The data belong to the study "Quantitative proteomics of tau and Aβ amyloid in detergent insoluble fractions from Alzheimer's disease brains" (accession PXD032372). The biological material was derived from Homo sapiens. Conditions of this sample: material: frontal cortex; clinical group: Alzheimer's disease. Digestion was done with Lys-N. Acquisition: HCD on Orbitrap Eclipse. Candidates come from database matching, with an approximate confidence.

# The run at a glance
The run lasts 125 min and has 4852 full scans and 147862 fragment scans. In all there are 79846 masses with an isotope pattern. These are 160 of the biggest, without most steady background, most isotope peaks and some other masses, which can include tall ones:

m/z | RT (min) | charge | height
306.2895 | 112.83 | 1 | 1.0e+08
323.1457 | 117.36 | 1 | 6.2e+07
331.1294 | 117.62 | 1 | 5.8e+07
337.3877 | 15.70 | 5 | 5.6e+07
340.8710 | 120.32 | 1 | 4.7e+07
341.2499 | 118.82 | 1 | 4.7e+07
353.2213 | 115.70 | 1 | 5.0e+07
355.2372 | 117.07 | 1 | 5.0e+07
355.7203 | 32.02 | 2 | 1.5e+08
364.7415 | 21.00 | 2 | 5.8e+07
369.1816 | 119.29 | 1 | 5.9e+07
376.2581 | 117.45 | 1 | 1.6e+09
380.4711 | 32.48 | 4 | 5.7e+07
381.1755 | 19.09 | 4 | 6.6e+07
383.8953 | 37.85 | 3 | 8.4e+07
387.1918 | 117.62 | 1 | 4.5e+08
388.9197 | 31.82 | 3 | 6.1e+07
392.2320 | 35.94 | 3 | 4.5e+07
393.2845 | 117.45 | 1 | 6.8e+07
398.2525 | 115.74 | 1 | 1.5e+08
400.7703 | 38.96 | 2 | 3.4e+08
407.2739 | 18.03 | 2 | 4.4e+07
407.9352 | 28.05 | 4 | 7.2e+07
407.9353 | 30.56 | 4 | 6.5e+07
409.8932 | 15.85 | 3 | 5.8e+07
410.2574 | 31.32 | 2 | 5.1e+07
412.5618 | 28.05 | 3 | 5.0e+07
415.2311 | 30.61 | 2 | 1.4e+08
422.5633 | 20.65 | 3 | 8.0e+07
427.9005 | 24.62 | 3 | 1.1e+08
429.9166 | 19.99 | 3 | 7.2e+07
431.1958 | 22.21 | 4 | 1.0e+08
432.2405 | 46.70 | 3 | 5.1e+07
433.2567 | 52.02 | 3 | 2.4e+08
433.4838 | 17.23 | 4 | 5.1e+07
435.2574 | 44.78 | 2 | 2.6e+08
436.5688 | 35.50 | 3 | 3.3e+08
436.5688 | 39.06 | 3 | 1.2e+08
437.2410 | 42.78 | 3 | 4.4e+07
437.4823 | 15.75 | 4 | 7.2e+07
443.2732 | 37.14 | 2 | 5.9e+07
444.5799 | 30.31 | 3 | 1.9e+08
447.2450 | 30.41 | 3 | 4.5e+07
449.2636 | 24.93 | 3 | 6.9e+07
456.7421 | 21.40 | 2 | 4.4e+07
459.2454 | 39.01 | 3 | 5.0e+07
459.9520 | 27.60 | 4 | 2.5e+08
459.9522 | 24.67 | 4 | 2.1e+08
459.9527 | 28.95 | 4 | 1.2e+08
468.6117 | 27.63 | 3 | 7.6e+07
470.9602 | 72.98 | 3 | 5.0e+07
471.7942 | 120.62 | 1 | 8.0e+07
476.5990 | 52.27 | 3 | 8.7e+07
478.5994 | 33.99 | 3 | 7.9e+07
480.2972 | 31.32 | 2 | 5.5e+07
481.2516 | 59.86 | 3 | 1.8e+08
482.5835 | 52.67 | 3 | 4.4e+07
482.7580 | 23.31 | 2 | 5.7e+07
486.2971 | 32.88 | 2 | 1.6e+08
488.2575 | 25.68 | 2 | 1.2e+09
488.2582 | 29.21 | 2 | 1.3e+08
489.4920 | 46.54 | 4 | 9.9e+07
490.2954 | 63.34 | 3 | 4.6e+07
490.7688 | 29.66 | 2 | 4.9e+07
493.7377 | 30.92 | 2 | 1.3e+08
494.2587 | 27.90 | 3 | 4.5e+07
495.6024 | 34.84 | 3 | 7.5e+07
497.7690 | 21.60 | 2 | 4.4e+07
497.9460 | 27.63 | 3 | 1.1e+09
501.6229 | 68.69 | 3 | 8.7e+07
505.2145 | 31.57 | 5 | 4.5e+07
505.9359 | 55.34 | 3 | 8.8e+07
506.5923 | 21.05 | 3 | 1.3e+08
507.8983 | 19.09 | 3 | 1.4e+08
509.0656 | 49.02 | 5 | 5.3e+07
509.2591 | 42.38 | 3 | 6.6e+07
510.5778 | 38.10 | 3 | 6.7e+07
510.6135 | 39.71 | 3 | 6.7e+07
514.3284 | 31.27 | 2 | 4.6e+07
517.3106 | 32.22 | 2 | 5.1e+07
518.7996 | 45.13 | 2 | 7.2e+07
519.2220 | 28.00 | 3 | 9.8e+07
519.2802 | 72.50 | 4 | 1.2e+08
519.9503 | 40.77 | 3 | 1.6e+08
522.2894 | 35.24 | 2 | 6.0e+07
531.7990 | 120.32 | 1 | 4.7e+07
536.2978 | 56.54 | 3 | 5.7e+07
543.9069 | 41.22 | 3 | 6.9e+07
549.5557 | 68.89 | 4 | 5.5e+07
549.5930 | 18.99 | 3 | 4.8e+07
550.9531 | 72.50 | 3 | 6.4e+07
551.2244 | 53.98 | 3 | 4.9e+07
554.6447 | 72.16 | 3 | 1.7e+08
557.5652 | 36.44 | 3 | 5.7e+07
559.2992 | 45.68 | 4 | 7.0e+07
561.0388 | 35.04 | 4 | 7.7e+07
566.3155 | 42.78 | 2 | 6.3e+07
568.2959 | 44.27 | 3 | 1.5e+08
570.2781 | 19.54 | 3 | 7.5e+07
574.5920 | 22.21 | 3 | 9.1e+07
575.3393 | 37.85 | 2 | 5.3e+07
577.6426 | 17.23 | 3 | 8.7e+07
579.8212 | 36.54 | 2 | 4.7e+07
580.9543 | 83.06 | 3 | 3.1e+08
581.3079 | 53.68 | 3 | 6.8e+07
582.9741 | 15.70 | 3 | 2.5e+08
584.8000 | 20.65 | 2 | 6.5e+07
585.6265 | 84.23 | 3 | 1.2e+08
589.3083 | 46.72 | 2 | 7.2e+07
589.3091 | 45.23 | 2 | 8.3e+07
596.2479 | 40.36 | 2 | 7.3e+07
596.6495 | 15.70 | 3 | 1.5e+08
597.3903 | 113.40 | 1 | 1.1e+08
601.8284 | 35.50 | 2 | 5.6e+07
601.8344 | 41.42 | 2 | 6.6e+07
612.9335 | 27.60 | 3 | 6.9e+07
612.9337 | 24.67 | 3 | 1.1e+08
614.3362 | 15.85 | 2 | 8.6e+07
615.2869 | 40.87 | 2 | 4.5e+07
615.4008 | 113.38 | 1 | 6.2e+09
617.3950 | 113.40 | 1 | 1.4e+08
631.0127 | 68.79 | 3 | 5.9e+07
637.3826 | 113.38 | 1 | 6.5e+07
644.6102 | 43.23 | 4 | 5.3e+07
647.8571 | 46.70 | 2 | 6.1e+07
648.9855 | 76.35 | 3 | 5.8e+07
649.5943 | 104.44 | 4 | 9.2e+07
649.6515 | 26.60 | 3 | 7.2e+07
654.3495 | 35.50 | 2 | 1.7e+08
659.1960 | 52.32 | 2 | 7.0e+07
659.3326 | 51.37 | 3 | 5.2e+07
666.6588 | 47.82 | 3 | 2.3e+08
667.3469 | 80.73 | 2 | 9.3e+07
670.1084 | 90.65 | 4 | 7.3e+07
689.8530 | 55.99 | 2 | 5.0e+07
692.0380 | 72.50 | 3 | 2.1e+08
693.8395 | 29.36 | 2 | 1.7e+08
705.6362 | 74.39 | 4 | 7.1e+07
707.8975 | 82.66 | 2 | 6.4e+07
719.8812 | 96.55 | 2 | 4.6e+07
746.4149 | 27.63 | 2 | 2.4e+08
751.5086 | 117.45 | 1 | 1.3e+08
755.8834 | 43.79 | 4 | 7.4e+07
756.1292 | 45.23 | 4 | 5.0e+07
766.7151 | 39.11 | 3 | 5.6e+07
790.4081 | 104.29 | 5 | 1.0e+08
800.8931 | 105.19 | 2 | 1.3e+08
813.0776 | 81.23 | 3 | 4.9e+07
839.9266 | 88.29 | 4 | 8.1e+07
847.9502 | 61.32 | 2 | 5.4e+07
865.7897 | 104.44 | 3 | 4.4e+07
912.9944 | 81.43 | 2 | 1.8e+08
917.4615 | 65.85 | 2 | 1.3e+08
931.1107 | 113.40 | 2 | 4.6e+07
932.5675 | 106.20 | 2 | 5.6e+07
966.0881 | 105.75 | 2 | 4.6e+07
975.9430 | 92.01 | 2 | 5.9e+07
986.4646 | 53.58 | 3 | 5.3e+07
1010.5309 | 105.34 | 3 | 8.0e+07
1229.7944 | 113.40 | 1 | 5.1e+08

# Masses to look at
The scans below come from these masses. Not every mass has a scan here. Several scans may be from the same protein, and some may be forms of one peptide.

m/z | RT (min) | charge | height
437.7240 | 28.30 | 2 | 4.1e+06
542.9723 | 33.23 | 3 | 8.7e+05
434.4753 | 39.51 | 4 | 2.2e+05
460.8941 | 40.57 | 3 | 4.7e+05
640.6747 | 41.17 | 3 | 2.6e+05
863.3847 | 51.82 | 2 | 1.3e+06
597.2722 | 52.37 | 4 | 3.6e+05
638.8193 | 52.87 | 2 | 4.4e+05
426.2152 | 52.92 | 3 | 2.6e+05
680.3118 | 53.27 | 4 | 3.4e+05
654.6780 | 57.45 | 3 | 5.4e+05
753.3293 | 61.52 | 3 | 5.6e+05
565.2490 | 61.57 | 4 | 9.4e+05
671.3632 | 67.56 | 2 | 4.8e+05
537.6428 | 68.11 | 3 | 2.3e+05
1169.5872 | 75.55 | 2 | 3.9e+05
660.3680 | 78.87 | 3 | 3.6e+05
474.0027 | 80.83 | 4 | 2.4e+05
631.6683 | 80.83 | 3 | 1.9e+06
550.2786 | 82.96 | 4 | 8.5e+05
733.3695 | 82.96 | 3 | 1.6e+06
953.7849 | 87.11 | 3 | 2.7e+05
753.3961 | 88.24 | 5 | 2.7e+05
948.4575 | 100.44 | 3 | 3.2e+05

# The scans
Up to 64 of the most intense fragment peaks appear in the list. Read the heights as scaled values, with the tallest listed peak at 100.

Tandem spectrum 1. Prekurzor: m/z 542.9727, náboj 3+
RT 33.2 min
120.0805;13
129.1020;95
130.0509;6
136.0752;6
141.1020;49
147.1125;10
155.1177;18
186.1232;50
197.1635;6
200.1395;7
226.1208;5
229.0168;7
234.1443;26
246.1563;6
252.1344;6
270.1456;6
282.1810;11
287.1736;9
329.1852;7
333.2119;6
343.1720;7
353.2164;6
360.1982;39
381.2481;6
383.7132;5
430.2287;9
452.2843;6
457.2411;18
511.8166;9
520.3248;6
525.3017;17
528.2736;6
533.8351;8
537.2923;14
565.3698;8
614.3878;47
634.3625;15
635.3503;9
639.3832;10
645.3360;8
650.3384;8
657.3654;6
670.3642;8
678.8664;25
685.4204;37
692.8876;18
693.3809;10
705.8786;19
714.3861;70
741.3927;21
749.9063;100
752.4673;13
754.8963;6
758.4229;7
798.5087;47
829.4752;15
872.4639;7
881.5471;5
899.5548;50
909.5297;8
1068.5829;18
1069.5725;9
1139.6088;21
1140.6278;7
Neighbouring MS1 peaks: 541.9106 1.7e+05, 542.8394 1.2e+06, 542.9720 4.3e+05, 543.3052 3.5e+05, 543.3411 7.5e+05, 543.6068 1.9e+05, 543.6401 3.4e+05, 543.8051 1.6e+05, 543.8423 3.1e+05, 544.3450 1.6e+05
Likeliest peptide: KAASGALRNLAVDARN
Estimated confidence: firm
Source protein: Catenin delta-1 (CTNND1, O60716)
Annotation:
749.9063,y15²⁺
714.3861,y14²⁺
360.1982,y3
678.8664,y13²⁺
741.3927,y7-NH3
705.8786,y14-NH3²⁺
634.3625,b13²⁺
537.2923,parent-NH3³⁺
635.3503,y12²⁺
670.3642,y13-NH3²⁺
645.3360,y6
872.4639,y8
758.4229,y7
343.1720,y3-NH3
200.1395,b2

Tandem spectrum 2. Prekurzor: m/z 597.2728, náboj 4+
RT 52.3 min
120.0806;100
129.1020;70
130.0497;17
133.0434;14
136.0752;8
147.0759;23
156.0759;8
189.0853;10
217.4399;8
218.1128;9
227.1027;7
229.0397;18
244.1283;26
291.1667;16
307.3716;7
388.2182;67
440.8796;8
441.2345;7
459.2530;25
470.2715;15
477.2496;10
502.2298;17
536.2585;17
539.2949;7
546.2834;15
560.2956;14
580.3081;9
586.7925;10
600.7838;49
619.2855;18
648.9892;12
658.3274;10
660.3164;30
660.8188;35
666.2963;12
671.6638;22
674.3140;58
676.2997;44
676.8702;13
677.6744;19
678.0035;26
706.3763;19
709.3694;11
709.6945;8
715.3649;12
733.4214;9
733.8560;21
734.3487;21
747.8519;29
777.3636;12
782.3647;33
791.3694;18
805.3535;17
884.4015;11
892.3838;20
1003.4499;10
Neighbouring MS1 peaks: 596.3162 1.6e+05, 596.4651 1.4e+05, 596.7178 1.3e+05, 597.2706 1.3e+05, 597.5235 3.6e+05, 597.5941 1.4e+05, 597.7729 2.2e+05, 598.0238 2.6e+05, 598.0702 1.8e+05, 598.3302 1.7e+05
Likeliest peptide: KINHC(+57.02)RFDEFFSEGC(+57.02)APGSK
Estimated confidence: firm
Source protein: Serotransferrin (TF, P02787)
Annotation:
120.0806,F immonium
129.1020,y1-H2O
388.2182,y4
674.3140,b10²⁺
600.7838,b9²⁺
676.2997,y7
782.3647,b12-H2O²⁺
747.8519,b11²⁺
459.2530,y5
892.3838,y9
619.2855,y6
791.3694,b12²⁺
805.3535,y8
536.2585,b8²⁺
291.1667,y3
133.0434,C(cam) immonium
884.4015,b14²⁺

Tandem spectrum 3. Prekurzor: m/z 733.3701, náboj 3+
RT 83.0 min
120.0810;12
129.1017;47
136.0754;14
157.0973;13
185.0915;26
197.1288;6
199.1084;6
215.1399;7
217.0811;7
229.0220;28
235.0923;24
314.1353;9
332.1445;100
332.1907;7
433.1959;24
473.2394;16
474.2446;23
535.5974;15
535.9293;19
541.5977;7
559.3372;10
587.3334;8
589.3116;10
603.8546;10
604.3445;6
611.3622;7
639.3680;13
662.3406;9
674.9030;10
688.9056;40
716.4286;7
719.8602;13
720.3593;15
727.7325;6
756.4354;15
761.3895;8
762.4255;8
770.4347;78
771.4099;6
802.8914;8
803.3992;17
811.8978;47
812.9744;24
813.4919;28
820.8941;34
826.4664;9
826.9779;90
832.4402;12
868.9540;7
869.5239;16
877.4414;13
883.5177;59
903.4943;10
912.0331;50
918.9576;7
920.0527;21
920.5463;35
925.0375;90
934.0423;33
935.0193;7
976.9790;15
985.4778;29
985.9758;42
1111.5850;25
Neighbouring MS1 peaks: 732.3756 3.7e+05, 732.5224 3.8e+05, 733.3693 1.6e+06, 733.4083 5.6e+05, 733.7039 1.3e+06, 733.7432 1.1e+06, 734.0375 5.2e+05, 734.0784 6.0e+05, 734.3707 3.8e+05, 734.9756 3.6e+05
Likeliest peptide: KDGKLHFGIDPDDTTITDLP
Estimated confidence: good
Source protein: Isoaspartyl peptidase/L-asparaginase (ASRGL1, Q7L266)
Annotation:
811.8978,b15-H2O²⁺
985.9758,b18²⁺ iso1
820.8941,b15²⁺
985.4778,b18²⁺
1111.5850,b10
720.3593,b13²⁺ iso1
976.9790,b18-NH3²⁺
877.4414,b16²⁺
719.8602,b13²⁺
120.0810,F immonium
662.3406,b12²⁺
826.4664,b7
918.9576,b17-H2O²⁺

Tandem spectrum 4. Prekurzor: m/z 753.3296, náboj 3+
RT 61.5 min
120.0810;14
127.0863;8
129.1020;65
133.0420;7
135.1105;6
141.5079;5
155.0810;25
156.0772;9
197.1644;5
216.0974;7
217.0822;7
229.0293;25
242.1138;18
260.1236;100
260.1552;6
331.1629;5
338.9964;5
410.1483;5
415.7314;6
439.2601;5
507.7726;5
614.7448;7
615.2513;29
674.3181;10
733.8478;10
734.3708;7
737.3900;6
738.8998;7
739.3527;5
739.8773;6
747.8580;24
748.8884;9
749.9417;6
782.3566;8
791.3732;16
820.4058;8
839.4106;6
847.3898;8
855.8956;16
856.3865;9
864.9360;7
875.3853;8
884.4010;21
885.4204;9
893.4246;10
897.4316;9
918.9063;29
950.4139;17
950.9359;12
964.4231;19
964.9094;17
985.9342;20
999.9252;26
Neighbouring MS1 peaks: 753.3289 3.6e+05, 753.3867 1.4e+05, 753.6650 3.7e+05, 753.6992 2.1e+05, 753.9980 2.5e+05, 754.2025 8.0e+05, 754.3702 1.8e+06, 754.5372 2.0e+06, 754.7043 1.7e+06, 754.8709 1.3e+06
Against scan 2, the neutral mass is about 128.10 Da lighter. The peaks in common include that scan's b10²⁺, b11²⁺, b12²⁺ and b14²⁺. Moved by the same mass: that scan's y4 to 260.1236 (y3 here), y5 to 331.1629 (y4 here).
Likeliest peptide: KINHC(+57.02)RFDEFFSEGC(+57.02)APGS
Estimated confidence: good
Source protein: Serotransferrin (TF, P02787)
Annotation:
260.1236,y3
999.9252,b16²⁺
747.8580,b11²⁺
884.4010,b14²⁺
964.4231,b15²⁺
242.1138,y3-H2O
855.8956,b13²⁺
791.3732,b12²⁺
120.0810,F immonium
674.3181,b10²⁺
782.3566,b12-H2O²⁺
875.3853,b14-H2O²⁺
847.3898,b13-NH3²⁺
133.0420,C(cam) immonium
739.3527,b11-NH3²⁺
331.1629,y4

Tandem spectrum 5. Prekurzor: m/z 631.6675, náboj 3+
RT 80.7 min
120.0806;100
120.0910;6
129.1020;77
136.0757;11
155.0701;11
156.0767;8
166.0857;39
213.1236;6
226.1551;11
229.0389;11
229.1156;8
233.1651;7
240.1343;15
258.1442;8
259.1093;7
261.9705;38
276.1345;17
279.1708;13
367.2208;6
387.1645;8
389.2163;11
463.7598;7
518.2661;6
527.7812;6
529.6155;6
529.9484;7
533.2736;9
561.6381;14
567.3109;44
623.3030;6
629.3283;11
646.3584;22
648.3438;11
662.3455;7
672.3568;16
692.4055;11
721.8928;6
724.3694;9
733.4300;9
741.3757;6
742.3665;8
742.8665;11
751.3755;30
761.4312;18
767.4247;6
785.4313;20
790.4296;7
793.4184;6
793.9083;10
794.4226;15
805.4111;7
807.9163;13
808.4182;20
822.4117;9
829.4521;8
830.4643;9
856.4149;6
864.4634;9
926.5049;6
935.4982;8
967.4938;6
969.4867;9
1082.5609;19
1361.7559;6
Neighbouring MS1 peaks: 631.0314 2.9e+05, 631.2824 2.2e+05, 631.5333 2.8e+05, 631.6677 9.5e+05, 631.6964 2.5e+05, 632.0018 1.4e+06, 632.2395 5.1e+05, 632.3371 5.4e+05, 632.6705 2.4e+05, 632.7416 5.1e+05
Likeliest peptide: KEFQLFSSPHGKDLLF
Estimated confidence: firm
Source protein: Serotransferrin (TF, P02787)
Annotation:
120.0806,F immonium
166.0857,y1
751.3755,b13²⁺
646.3584,b5
808.4182,b14²⁺ iso1
1082.5609,y10-H2O
276.1345,internal-FQ
672.3568,y12-NH3²⁺
240.1343,b2-H2O
279.1708,y2
807.9163,b14²⁺
648.3438,internal-PHGKDL
692.4055,y6
389.2163,internal-FQL
629.3283,b5-NH3
742.8665,b13-NH3²⁺
533.2736,b4
864.4634,b15²⁺
258.1442,b2
742.3665,b13-H2O²⁺
829.4521,y7
463.7598,y8²⁺
926.5049,y8
793.4184,b6
967.4938,b8

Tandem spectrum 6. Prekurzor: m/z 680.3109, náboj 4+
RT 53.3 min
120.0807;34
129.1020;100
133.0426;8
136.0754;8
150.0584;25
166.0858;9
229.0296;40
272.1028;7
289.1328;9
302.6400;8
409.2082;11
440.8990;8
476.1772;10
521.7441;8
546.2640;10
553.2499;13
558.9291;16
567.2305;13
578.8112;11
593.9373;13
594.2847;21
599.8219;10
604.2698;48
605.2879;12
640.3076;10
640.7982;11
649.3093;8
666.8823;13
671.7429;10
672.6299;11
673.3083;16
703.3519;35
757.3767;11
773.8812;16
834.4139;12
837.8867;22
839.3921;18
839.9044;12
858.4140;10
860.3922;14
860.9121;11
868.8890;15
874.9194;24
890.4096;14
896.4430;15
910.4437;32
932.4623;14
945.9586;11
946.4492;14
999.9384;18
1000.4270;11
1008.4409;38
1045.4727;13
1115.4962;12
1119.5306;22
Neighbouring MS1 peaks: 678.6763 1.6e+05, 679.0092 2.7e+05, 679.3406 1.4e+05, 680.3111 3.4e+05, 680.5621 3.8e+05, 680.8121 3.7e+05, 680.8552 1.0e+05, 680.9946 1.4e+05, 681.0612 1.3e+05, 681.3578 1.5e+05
Likeliest peptide: KC(+57.02)TVDVPEDLREAC(+57.02)ANENAHKDF
Estimated confidence: firm
Source protein: RNA-binding protein FXR1 (FXR1, P51114)
Annotation:
604.2698,b5
1008.4409,y17²⁺
703.3519,b6
120.0807,F immonium
837.8867,y14²⁺
999.9384,y17-NH3²⁺
558.9291,y14³⁺
860.3922,y7
1045.4727,y9
1115.4962,y19²⁺
409.2082,y3
757.3767,b13²⁺
672.6299,y17³⁺
476.1772,internal-C(+57.02)TVD
546.2640,y4
289.1328,b2
166.0858,y1
302.6400,b5²⁺
133.0426,C(cam) immonium
272.1028,b2-NH3

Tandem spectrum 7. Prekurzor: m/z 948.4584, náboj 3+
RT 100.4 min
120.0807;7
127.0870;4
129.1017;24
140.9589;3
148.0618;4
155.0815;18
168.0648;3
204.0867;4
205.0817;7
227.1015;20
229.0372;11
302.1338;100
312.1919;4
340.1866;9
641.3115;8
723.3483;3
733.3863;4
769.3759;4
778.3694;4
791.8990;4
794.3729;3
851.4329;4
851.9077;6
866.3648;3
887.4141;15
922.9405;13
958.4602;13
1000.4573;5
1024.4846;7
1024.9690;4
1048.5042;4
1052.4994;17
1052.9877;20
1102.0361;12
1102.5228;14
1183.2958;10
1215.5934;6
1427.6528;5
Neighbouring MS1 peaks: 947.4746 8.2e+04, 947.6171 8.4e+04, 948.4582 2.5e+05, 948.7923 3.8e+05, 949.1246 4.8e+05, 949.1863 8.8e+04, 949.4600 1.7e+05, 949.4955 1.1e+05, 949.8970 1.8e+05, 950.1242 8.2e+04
Likeliest peptide: KTPHC(+57.02)FLTDQGAAQFAAAMGVPEIPGE
Estimated confidence: good
Source protein: Isoaspartyl peptidase/L-asparaginase (ASRGL1, Q7L266)
Annotation:
302.1338,y3
227.1015,internal-PE
155.0815,internal-PG
1052.4994,b20²⁺
887.4141,b16²⁺
958.4602,b18²⁺
922.9405,b17²⁺
1102.0361,b21²⁺
340.1866,internal-PEI
641.3115,y6
120.0807,F immonium
205.0817,y2
851.9077,b15²⁺
1427.6528,b13
127.0870,internal-PG-CO
148.0618,y1
778.3694,b14²⁺
769.3759,b14-H2O²⁺

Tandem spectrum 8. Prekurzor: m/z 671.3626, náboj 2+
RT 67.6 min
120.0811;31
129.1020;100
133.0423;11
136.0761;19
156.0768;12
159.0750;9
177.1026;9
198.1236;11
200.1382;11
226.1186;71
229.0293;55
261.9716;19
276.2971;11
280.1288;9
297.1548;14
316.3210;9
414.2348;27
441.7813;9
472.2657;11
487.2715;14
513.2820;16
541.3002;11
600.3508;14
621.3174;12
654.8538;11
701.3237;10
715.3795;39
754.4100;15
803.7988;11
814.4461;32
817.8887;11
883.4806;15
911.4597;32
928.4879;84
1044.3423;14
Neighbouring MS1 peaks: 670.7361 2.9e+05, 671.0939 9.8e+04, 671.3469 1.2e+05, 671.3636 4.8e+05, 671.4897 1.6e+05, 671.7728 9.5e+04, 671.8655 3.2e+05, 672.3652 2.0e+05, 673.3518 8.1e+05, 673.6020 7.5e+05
Likeliest peptide: KVC(+57.02)VLDVNPQAV
Estimated confidence: firm
Source protein: MAGUK p55 subfamily member 2 (MPP2, Q14168)
Annotation:
928.4879,b8
715.3795,b6
814.4461,b7
911.4597,b8-NH3
414.2348,y4
513.2820,b9²⁺
600.3508,b5
297.1548,internal-PQA
487.2715,b4
133.0423,C(cam) immonium

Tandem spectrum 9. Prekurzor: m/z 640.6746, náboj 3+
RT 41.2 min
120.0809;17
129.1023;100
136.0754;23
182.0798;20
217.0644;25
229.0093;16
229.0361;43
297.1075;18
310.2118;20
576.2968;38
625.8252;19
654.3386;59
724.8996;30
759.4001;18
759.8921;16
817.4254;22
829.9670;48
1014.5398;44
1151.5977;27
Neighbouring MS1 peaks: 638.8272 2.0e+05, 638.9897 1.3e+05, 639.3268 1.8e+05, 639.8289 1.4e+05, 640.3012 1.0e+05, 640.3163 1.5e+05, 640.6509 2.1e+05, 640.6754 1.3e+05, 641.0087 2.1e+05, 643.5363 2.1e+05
Likeliest peptide: M(+15.99)NPIVVVHGGGAGPISKDR
Estimated confidence: good
Source protein: Isoaspartyl peptidase/L-asparaginase (ASRGL1, Q7L266)
Annotation:
829.9670,y17²⁺
1014.5398,y11
576.2968,y12²⁺
724.8996,y15²⁺
1151.5977,y12
310.2118,internal-PIV
625.8252,y13²⁺

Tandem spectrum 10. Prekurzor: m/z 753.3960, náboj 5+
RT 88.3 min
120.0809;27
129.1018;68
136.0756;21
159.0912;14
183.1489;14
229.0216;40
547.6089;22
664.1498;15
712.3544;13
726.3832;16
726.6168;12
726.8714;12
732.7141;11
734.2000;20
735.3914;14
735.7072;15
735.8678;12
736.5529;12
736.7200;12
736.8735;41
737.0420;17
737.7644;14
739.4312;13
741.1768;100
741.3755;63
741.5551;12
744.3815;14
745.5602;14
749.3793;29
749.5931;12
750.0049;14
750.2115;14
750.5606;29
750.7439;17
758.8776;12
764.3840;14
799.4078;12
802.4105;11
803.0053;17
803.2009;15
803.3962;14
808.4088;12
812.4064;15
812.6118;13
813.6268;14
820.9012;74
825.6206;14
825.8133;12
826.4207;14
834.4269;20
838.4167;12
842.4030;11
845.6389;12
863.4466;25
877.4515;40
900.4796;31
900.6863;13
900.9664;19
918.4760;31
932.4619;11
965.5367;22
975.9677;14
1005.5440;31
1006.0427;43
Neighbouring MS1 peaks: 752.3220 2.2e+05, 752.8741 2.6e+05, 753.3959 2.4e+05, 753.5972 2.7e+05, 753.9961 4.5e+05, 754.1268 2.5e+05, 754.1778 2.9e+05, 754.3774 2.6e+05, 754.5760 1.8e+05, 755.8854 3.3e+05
Likeliest peptide: KKSC(+57.02)HTGLGRSAGWNIPIGLLYC(+57.02)DLPEPRKPLE
Estimated confidence: tentative
Source protein: Serotransferrin (TF, P02787), if the peptide is right
Annotation:
820.9012,b15²⁺
129.1018,b2²⁺
1006.0427,y17²⁺ iso1
877.4515,b16²⁺
1005.5440,y17²⁺
900.4796,y15²⁺
863.4466,y14-NH3²⁺
965.5367,y8
547.6089,b15³⁺
136.0756,Y immonium
812.4064,b15-NH3²⁺
159.0912,W immonium
750.0049,parent-NH3⁵⁺
750.2115,parent-NH3⁵⁺ iso1
758.8776,y12²⁺

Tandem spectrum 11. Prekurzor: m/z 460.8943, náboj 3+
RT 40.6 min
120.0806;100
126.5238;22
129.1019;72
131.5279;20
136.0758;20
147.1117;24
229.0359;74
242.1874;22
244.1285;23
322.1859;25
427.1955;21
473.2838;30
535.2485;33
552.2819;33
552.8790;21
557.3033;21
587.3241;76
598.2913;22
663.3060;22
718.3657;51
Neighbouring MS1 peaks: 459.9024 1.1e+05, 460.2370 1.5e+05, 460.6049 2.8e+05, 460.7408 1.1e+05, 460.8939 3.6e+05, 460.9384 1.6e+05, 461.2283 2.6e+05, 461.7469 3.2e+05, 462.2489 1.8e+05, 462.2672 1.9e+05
Likeliest peptide: KDSGFQMNQLRG
Estimated confidence: good
Source protein: Serotransferrin (TF, P02787)
Annotation:
120.0806,F immonium
587.3241,y5
718.3657,y6
535.2485,b5
473.2838,y4
244.1285,b2
663.3060,b6

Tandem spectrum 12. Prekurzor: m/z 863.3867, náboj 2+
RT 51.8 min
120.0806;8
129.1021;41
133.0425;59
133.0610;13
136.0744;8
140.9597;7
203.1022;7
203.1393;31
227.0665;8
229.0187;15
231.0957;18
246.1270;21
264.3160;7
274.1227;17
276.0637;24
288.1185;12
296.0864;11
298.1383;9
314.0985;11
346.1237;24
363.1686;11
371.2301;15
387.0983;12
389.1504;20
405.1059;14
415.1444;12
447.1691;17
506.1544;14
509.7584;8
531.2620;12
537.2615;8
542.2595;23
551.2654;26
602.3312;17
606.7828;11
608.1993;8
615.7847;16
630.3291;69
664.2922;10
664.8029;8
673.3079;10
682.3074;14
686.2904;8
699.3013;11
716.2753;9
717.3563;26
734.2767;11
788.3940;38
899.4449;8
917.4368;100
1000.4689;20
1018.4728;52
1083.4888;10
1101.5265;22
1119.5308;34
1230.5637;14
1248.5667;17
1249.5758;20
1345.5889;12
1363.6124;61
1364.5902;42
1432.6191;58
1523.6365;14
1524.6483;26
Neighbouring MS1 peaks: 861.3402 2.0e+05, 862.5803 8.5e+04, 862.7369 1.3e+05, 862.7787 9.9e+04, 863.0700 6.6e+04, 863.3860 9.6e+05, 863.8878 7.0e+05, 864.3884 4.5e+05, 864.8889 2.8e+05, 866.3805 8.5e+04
Likeliest peptide: KIEC(+57.02)VSAETTEDC(+57.02)IA
Estimated confidence: firm
Source protein: Serotransferrin (TF, P02787)
Annotation:
917.4368,b8
630.3291,b5
1363.6124,b12
133.0425,C(cam) immonium
1018.4728,b9
788.3940,b7
1119.5308,b10
203.1393,y2
717.3563,b6
551.2654,b10-H2O²⁺
1524.6483,b13 iso1
346.1237,internal-TED
276.0637,internal-DC(+57.02)
1101.5265,b10-H2O
246.1270,internal-C(+57.02)I-CO
389.1504,internal-EC(+57.02)V
1000.4689,b9-H2O
1249.5758,b11 iso1
231.0957,internal-ET
602.3312,a5
1248.5667,b11
447.1691,internal-TTED
274.1227,internal-C(+57.02)I
615.7847,b11-H2O²⁺
371.2301,b3
405.1059,internal-EDC(+57.02)
1523.6365,b13
682.3074,b12²⁺
506.1544,internal-TEDC(+57.02)
1230.5637,b11-H2O
288.1185,internal-SAE
531.2620,b4
387.0983,internal-EDC(+57.02)-H2O
1345.5889,b12-H2O
363.1686,y3
673.3079,b12-H2O²⁺
899.4449,b8-H2O
203.1022,internal-TT

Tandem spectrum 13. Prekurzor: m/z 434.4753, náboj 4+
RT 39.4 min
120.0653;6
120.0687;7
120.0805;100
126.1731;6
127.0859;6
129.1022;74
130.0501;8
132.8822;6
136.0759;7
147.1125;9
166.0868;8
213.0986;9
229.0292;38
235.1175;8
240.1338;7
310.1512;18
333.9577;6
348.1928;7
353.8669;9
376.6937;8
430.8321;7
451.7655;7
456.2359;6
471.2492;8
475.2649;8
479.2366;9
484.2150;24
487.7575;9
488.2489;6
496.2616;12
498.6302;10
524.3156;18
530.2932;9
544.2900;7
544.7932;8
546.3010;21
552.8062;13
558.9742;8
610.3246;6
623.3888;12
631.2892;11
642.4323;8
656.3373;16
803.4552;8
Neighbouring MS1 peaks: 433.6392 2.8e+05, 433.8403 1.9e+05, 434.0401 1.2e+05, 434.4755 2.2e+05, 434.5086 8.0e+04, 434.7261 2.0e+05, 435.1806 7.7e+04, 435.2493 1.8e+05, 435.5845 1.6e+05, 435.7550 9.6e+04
Likeliest peptide: KDKSKEFQLFSSPHG
Estimated confidence: good
Source protein: Serotransferrin (TF, P02787)
Annotation:
120.0805,F immonium
484.2150,y5
310.1512,y3
552.8062,b9²⁺
496.2616,b8²⁺
631.2892,y6
213.0986,y2
544.7932,b9-NH3²⁺ iso1
544.2900,b9-NH3²⁺
348.1928,internal-LFS

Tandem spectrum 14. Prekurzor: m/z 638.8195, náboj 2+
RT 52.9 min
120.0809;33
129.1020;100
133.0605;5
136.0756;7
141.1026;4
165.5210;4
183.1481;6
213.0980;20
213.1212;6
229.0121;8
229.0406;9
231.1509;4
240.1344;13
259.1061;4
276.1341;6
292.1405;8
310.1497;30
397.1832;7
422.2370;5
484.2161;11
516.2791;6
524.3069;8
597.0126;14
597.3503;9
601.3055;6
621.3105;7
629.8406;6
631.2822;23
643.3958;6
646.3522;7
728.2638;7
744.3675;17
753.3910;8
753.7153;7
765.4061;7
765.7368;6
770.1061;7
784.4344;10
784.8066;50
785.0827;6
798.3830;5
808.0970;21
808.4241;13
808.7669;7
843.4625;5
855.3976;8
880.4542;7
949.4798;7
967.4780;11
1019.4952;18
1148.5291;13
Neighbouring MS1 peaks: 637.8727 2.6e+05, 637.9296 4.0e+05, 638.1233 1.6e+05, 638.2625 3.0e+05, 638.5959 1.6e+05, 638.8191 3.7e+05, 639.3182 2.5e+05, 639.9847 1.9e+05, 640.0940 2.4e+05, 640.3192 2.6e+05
Relative to scan 13, the neutral mass is about 458.25 Da lighter. Shared peaks include that scan's y2, y3, y5 and y6.
Likeliest peptide: KEFQLFSSPHG
Estimated confidence: firm
Source protein: Serotransferrin (TF, P02787)
Annotation:
120.0809,F immonium
310.1497,y3
631.2822,y6
213.0980,y2
1019.4952,y9
744.3675,y7
240.1344,b2-H2O
1148.5291,y10
484.2161,y5
967.4780,b8
855.3976,y8-NH3
292.1405,y3-H2O
949.4798,b8-H2O
880.4542,b7
646.3522,b5
397.1832,y4
601.3055,b10²⁺

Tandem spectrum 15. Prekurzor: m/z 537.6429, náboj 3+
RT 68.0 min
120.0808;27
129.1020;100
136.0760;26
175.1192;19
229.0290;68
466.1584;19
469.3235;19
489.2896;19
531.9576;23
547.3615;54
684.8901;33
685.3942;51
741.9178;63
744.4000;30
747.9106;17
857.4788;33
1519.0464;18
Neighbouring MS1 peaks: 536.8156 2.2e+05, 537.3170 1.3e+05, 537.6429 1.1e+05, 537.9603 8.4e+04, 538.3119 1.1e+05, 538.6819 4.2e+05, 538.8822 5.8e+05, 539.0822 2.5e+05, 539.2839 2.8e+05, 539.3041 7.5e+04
Likeliest peptide: KNC(+57.02)DGVPALVRLLR
Estimated confidence: good
Source protein: Catenin delta-1 (CTNND1, O60716)
Annotation:
741.9178,y13²⁺
547.3615,y10²⁺
685.3942,y12²⁺ iso1
684.8901,y12²⁺
531.9576,parent-NH3³⁺
175.1192,y1
469.3235,y8²⁺

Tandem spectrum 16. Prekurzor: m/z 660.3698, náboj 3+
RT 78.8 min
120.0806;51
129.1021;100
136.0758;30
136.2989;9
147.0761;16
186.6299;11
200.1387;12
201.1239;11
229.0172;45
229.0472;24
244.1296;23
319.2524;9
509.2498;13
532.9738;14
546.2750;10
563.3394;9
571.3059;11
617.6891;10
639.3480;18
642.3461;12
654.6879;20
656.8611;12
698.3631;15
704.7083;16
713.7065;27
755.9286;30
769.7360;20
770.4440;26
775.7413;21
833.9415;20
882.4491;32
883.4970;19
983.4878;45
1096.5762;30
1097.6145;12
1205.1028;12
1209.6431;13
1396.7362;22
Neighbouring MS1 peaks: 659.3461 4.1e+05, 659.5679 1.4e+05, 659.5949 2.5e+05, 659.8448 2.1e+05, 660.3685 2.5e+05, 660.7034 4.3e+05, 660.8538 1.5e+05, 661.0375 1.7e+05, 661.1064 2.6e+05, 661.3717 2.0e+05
Likeliest peptide: KALSAIADLLTNEHERVV
Estimated confidence: good
Source protein: Catenin delta-1 (CTNND1, O60716)
Annotation:
983.4878,y8
882.4491,y7
1096.5762,y9
770.4440,b8
833.9415,y15²⁺
654.6879,parent-NH3³⁺
639.3480,y5
698.3631,y12²⁺
1209.6431,y10
200.1387,b2

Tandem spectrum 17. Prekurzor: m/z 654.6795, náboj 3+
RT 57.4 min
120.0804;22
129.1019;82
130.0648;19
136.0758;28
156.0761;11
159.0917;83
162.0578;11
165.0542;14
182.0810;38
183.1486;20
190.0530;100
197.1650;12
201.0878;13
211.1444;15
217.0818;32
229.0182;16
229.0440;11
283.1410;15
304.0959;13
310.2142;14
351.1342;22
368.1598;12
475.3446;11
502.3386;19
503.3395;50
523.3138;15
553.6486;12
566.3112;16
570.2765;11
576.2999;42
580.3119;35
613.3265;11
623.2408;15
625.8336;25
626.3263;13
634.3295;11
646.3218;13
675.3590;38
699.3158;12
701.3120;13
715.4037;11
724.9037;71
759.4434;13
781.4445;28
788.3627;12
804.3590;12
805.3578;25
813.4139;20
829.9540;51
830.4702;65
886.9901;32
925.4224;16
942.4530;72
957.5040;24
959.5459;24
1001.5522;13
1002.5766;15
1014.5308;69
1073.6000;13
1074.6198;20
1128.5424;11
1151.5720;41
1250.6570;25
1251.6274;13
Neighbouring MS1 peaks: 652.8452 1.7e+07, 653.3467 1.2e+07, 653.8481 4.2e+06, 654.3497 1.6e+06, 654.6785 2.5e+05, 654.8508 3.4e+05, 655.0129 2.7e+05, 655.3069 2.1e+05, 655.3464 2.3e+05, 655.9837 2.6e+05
Relative to scan 9, the neutral mass is about 42.01 Da heavier. The peaks in common include that scan's y11, y12, y12²⁺, y13²⁺ and y15²⁺.
Likeliest peptide: (+42.01)-M(+15.99)NPIVVVHGGGAGPISKDR
Estimated confidence: firm
Source protein: Isoaspartyl peptidase/L-asparaginase (ASRGL1, Q7L266)
Annotation:
190.0530,b1
724.9037,y15²⁺
1014.5308,y11
576.2999,y12²⁺
1151.5720,y12
675.3590,y14²⁺
886.9901,y18²⁺
781.4445,y16²⁺
1250.6570,y13
625.8336,y13²⁺
957.5040,y10
283.1410,internal-GAGP
310.2142,internal-PIV
304.0959,b2
553.6486,y17³⁺
715.4037,y6
162.0578,a1

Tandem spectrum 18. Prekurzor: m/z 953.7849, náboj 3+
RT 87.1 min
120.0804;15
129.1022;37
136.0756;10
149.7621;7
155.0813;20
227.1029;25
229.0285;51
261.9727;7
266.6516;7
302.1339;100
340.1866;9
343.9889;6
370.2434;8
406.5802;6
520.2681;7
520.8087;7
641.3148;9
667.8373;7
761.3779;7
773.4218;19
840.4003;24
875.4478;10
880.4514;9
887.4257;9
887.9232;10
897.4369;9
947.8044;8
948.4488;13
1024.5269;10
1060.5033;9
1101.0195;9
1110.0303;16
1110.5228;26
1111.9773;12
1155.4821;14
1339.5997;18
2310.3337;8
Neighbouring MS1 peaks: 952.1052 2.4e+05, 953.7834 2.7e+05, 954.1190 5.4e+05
Compared with scan 7, the neutral mass is about 15.98 Da heavier. Recurring here: that scan's b16²⁺, y3 and y6. Shifted by that mass, divided by the ion's charge: scan 7's b20²⁺ to 1060.5033, b21²⁺ to 1110.0303.
Likeliest peptide: KTPHC(+57.02)FLTDQGAAQFAAAM(+15.99)GVPEIPGE
Estimated confidence: tentative
Source protein: Isoaspartyl peptidase/L-asparaginase (ASRGL1, Q7L266), if the peptide is right
Annotation:
302.1339,y3
1110.5228,b21²⁺ iso1
1339.5997,b12-NH3
1110.0303,b21²⁺
120.0804,F immonium
887.9232,b16²⁺ iso1
1060.5033,b20²⁺
340.1866,internal-PEI
1101.0195,b21-H2O²⁺
641.3148,y6
887.4257,b16²⁺

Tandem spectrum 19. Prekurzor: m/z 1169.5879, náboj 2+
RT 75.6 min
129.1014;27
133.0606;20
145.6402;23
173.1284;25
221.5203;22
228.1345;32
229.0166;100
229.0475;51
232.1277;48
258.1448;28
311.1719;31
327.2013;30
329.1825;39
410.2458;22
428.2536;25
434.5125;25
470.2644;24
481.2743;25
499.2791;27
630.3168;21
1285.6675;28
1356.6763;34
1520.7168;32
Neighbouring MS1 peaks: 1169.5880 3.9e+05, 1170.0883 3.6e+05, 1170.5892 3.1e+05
Likeliest peptide: TVGAVALDC(+57.02)KGNVAYATSTGGIVN
Estimated confidence: good
Source protein: Isoaspartyl peptidase/L-asparaginase (ASRGL1, Q7L266)
Annotation:
232.1277,y2
329.1825,b4
1356.6763,b14
228.1345,internal-VGA
311.1719,b4-H2O
327.2013,y3-H2O
258.1448,b3
1285.6675,b13
499.2791,b6
173.1284,a2
428.2536,b5
481.2743,b6-H2O
410.2458,b5-H2O
630.3168,y7-NH3
133.0606,y1

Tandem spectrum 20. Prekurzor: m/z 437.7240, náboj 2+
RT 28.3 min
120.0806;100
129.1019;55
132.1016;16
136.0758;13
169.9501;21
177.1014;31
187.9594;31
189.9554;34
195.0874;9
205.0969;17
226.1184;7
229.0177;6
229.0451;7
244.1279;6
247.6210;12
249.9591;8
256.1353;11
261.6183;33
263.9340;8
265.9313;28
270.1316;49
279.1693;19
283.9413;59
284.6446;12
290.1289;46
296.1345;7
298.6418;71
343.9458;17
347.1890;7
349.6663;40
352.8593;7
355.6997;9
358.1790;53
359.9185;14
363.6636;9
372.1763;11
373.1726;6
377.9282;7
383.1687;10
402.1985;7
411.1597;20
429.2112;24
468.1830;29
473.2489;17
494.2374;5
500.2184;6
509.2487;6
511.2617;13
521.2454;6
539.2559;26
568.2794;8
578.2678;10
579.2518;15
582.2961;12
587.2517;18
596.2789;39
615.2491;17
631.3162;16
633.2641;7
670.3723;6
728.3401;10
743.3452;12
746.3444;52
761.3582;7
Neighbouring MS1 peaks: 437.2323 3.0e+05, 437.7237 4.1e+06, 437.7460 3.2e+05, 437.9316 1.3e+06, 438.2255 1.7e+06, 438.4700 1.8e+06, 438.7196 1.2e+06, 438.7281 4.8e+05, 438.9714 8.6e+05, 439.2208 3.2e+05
Likeliest peptide: KDSAHGFL
Estimated confidence: firm
Source protein: Serotransferrin (TF, P02787)
Annotation:
120.0806,F immonium
298.6418,b6²⁺
746.3444,y7
270.1316,b5²⁺
290.1289,b6-NH3²⁺
596.2789,b6
261.6183,b5-NH3²⁺
177.1014,internal-GF-CO
539.2559,b5
429.2112,parent-NH3²⁺
411.1597,internal-DSAH
279.1693,y2
473.2489,y4
205.0969,internal-GF
631.3162,y6
132.1016,y1
579.2518,b6-NH3
511.2617,a5
743.3452,b7
372.1763,b7²⁺
728.3401,y7-H2O
578.2678,b6-H2O
195.0874,internal-HG
363.6636,b7-NH3²⁺
568.2794,a6
226.1184,b2-H2O
296.1345,internal-SAH
402.1985,b4
521.2454,b5-H2O
244.1279,b2

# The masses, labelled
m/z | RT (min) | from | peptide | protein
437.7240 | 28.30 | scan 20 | KDSAHGFL | TF
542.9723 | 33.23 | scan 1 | KAASGALRNLAVDARN | CTNND1
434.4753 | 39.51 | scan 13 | KDKSKEFQLFSSPHG | TF
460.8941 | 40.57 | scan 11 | KDSGFQMNQLRG | TF
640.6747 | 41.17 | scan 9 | M(+15.99)NPIVVVHGGGAGPISKDR | ASRGL1
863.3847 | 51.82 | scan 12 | KIEC(+57.02)VSAETTEDC(+57.02)IA | TF
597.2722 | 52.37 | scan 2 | KINHC(+57.02)RFDEFFSEGC(+57.02)APGSK | TF
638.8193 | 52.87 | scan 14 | KEFQLFSSPHG | TF
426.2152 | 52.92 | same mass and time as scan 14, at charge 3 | KEFQLFSSPHG | TF
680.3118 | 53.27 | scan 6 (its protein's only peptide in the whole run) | KC(+57.02)TVDVPEDLREAC(+57.02)ANENAHKDF | FXR1 (rests on one peptide)
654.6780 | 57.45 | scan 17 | (+42.01)-M(+15.99)NPIVVVHGGGAGPISKDR | ASRGL1
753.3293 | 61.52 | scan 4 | KINHC(+57.02)RFDEFFSEGC(+57.02)APGS | TF
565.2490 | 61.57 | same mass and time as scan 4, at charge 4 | KINHC(+57.02)RFDEFFSEGC(+57.02)APGS | TF
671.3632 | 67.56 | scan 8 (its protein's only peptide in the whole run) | KVC(+57.02)VLDVNPQAV | MPP2 (rests on one peptide)
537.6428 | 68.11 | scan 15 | KNC(+57.02)DGVPALVRLLR | CTNND1
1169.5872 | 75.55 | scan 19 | TVGAVALDC(+57.02)KGNVAYATSTGGIVN | ASRGL1
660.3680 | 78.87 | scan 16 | KALSAIADLLTNEHERVV | CTNND1
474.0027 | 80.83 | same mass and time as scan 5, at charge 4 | KEFQLFSSPHGKDLLF | TF
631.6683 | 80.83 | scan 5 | KEFQLFSSPHGKDLLF | TF
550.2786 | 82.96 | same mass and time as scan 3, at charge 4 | KDGKLHFGIDPDDTTITDLP | ASRGL1
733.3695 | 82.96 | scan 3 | KDGKLHFGIDPDDTTITDLP | ASRGL1
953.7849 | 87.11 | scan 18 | KTPHC(+57.02)FLTDQGAAQFAAAM(+15.99)GVPEIPGE (uncertain) | ASRGL1, if the peptide is right
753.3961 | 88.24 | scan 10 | KKSC(+57.02)HTGLGRSAGWNIPIGLLYC(+57.02)DLPEPRKPLE (uncertain) | TF, if the peptide is right
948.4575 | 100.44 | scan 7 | KTPHC(+57.02)FLTDQGAAQFAAAMGVPEIPGE | ASRGL1

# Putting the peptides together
- Scans 1, 15 and 16: 3 peptides of Catenin delta-1 (CTNND1, O60716). These scans cover residues 448-461 and 710-743 of its 968 residues.
- Scans 2, 4, 5, 11, 12, 13, 14 and 20: 8 peptides of Serotransferrin (TF, P02787). These scans cover residues 122-133, 295-322, 384-398 and 489-508 of its 698 residues. Scan 10 may belong here too.
- Scans 3, 7, 9, 17 and 19: 4 peptides of Isoaspartyl peptidase/L-asparaginase (ASRGL1, Q7L266). These scans cover residues 1-19, 111-137, 168-191 and 289-308 of its 308 residues. Scan 18 may belong here too.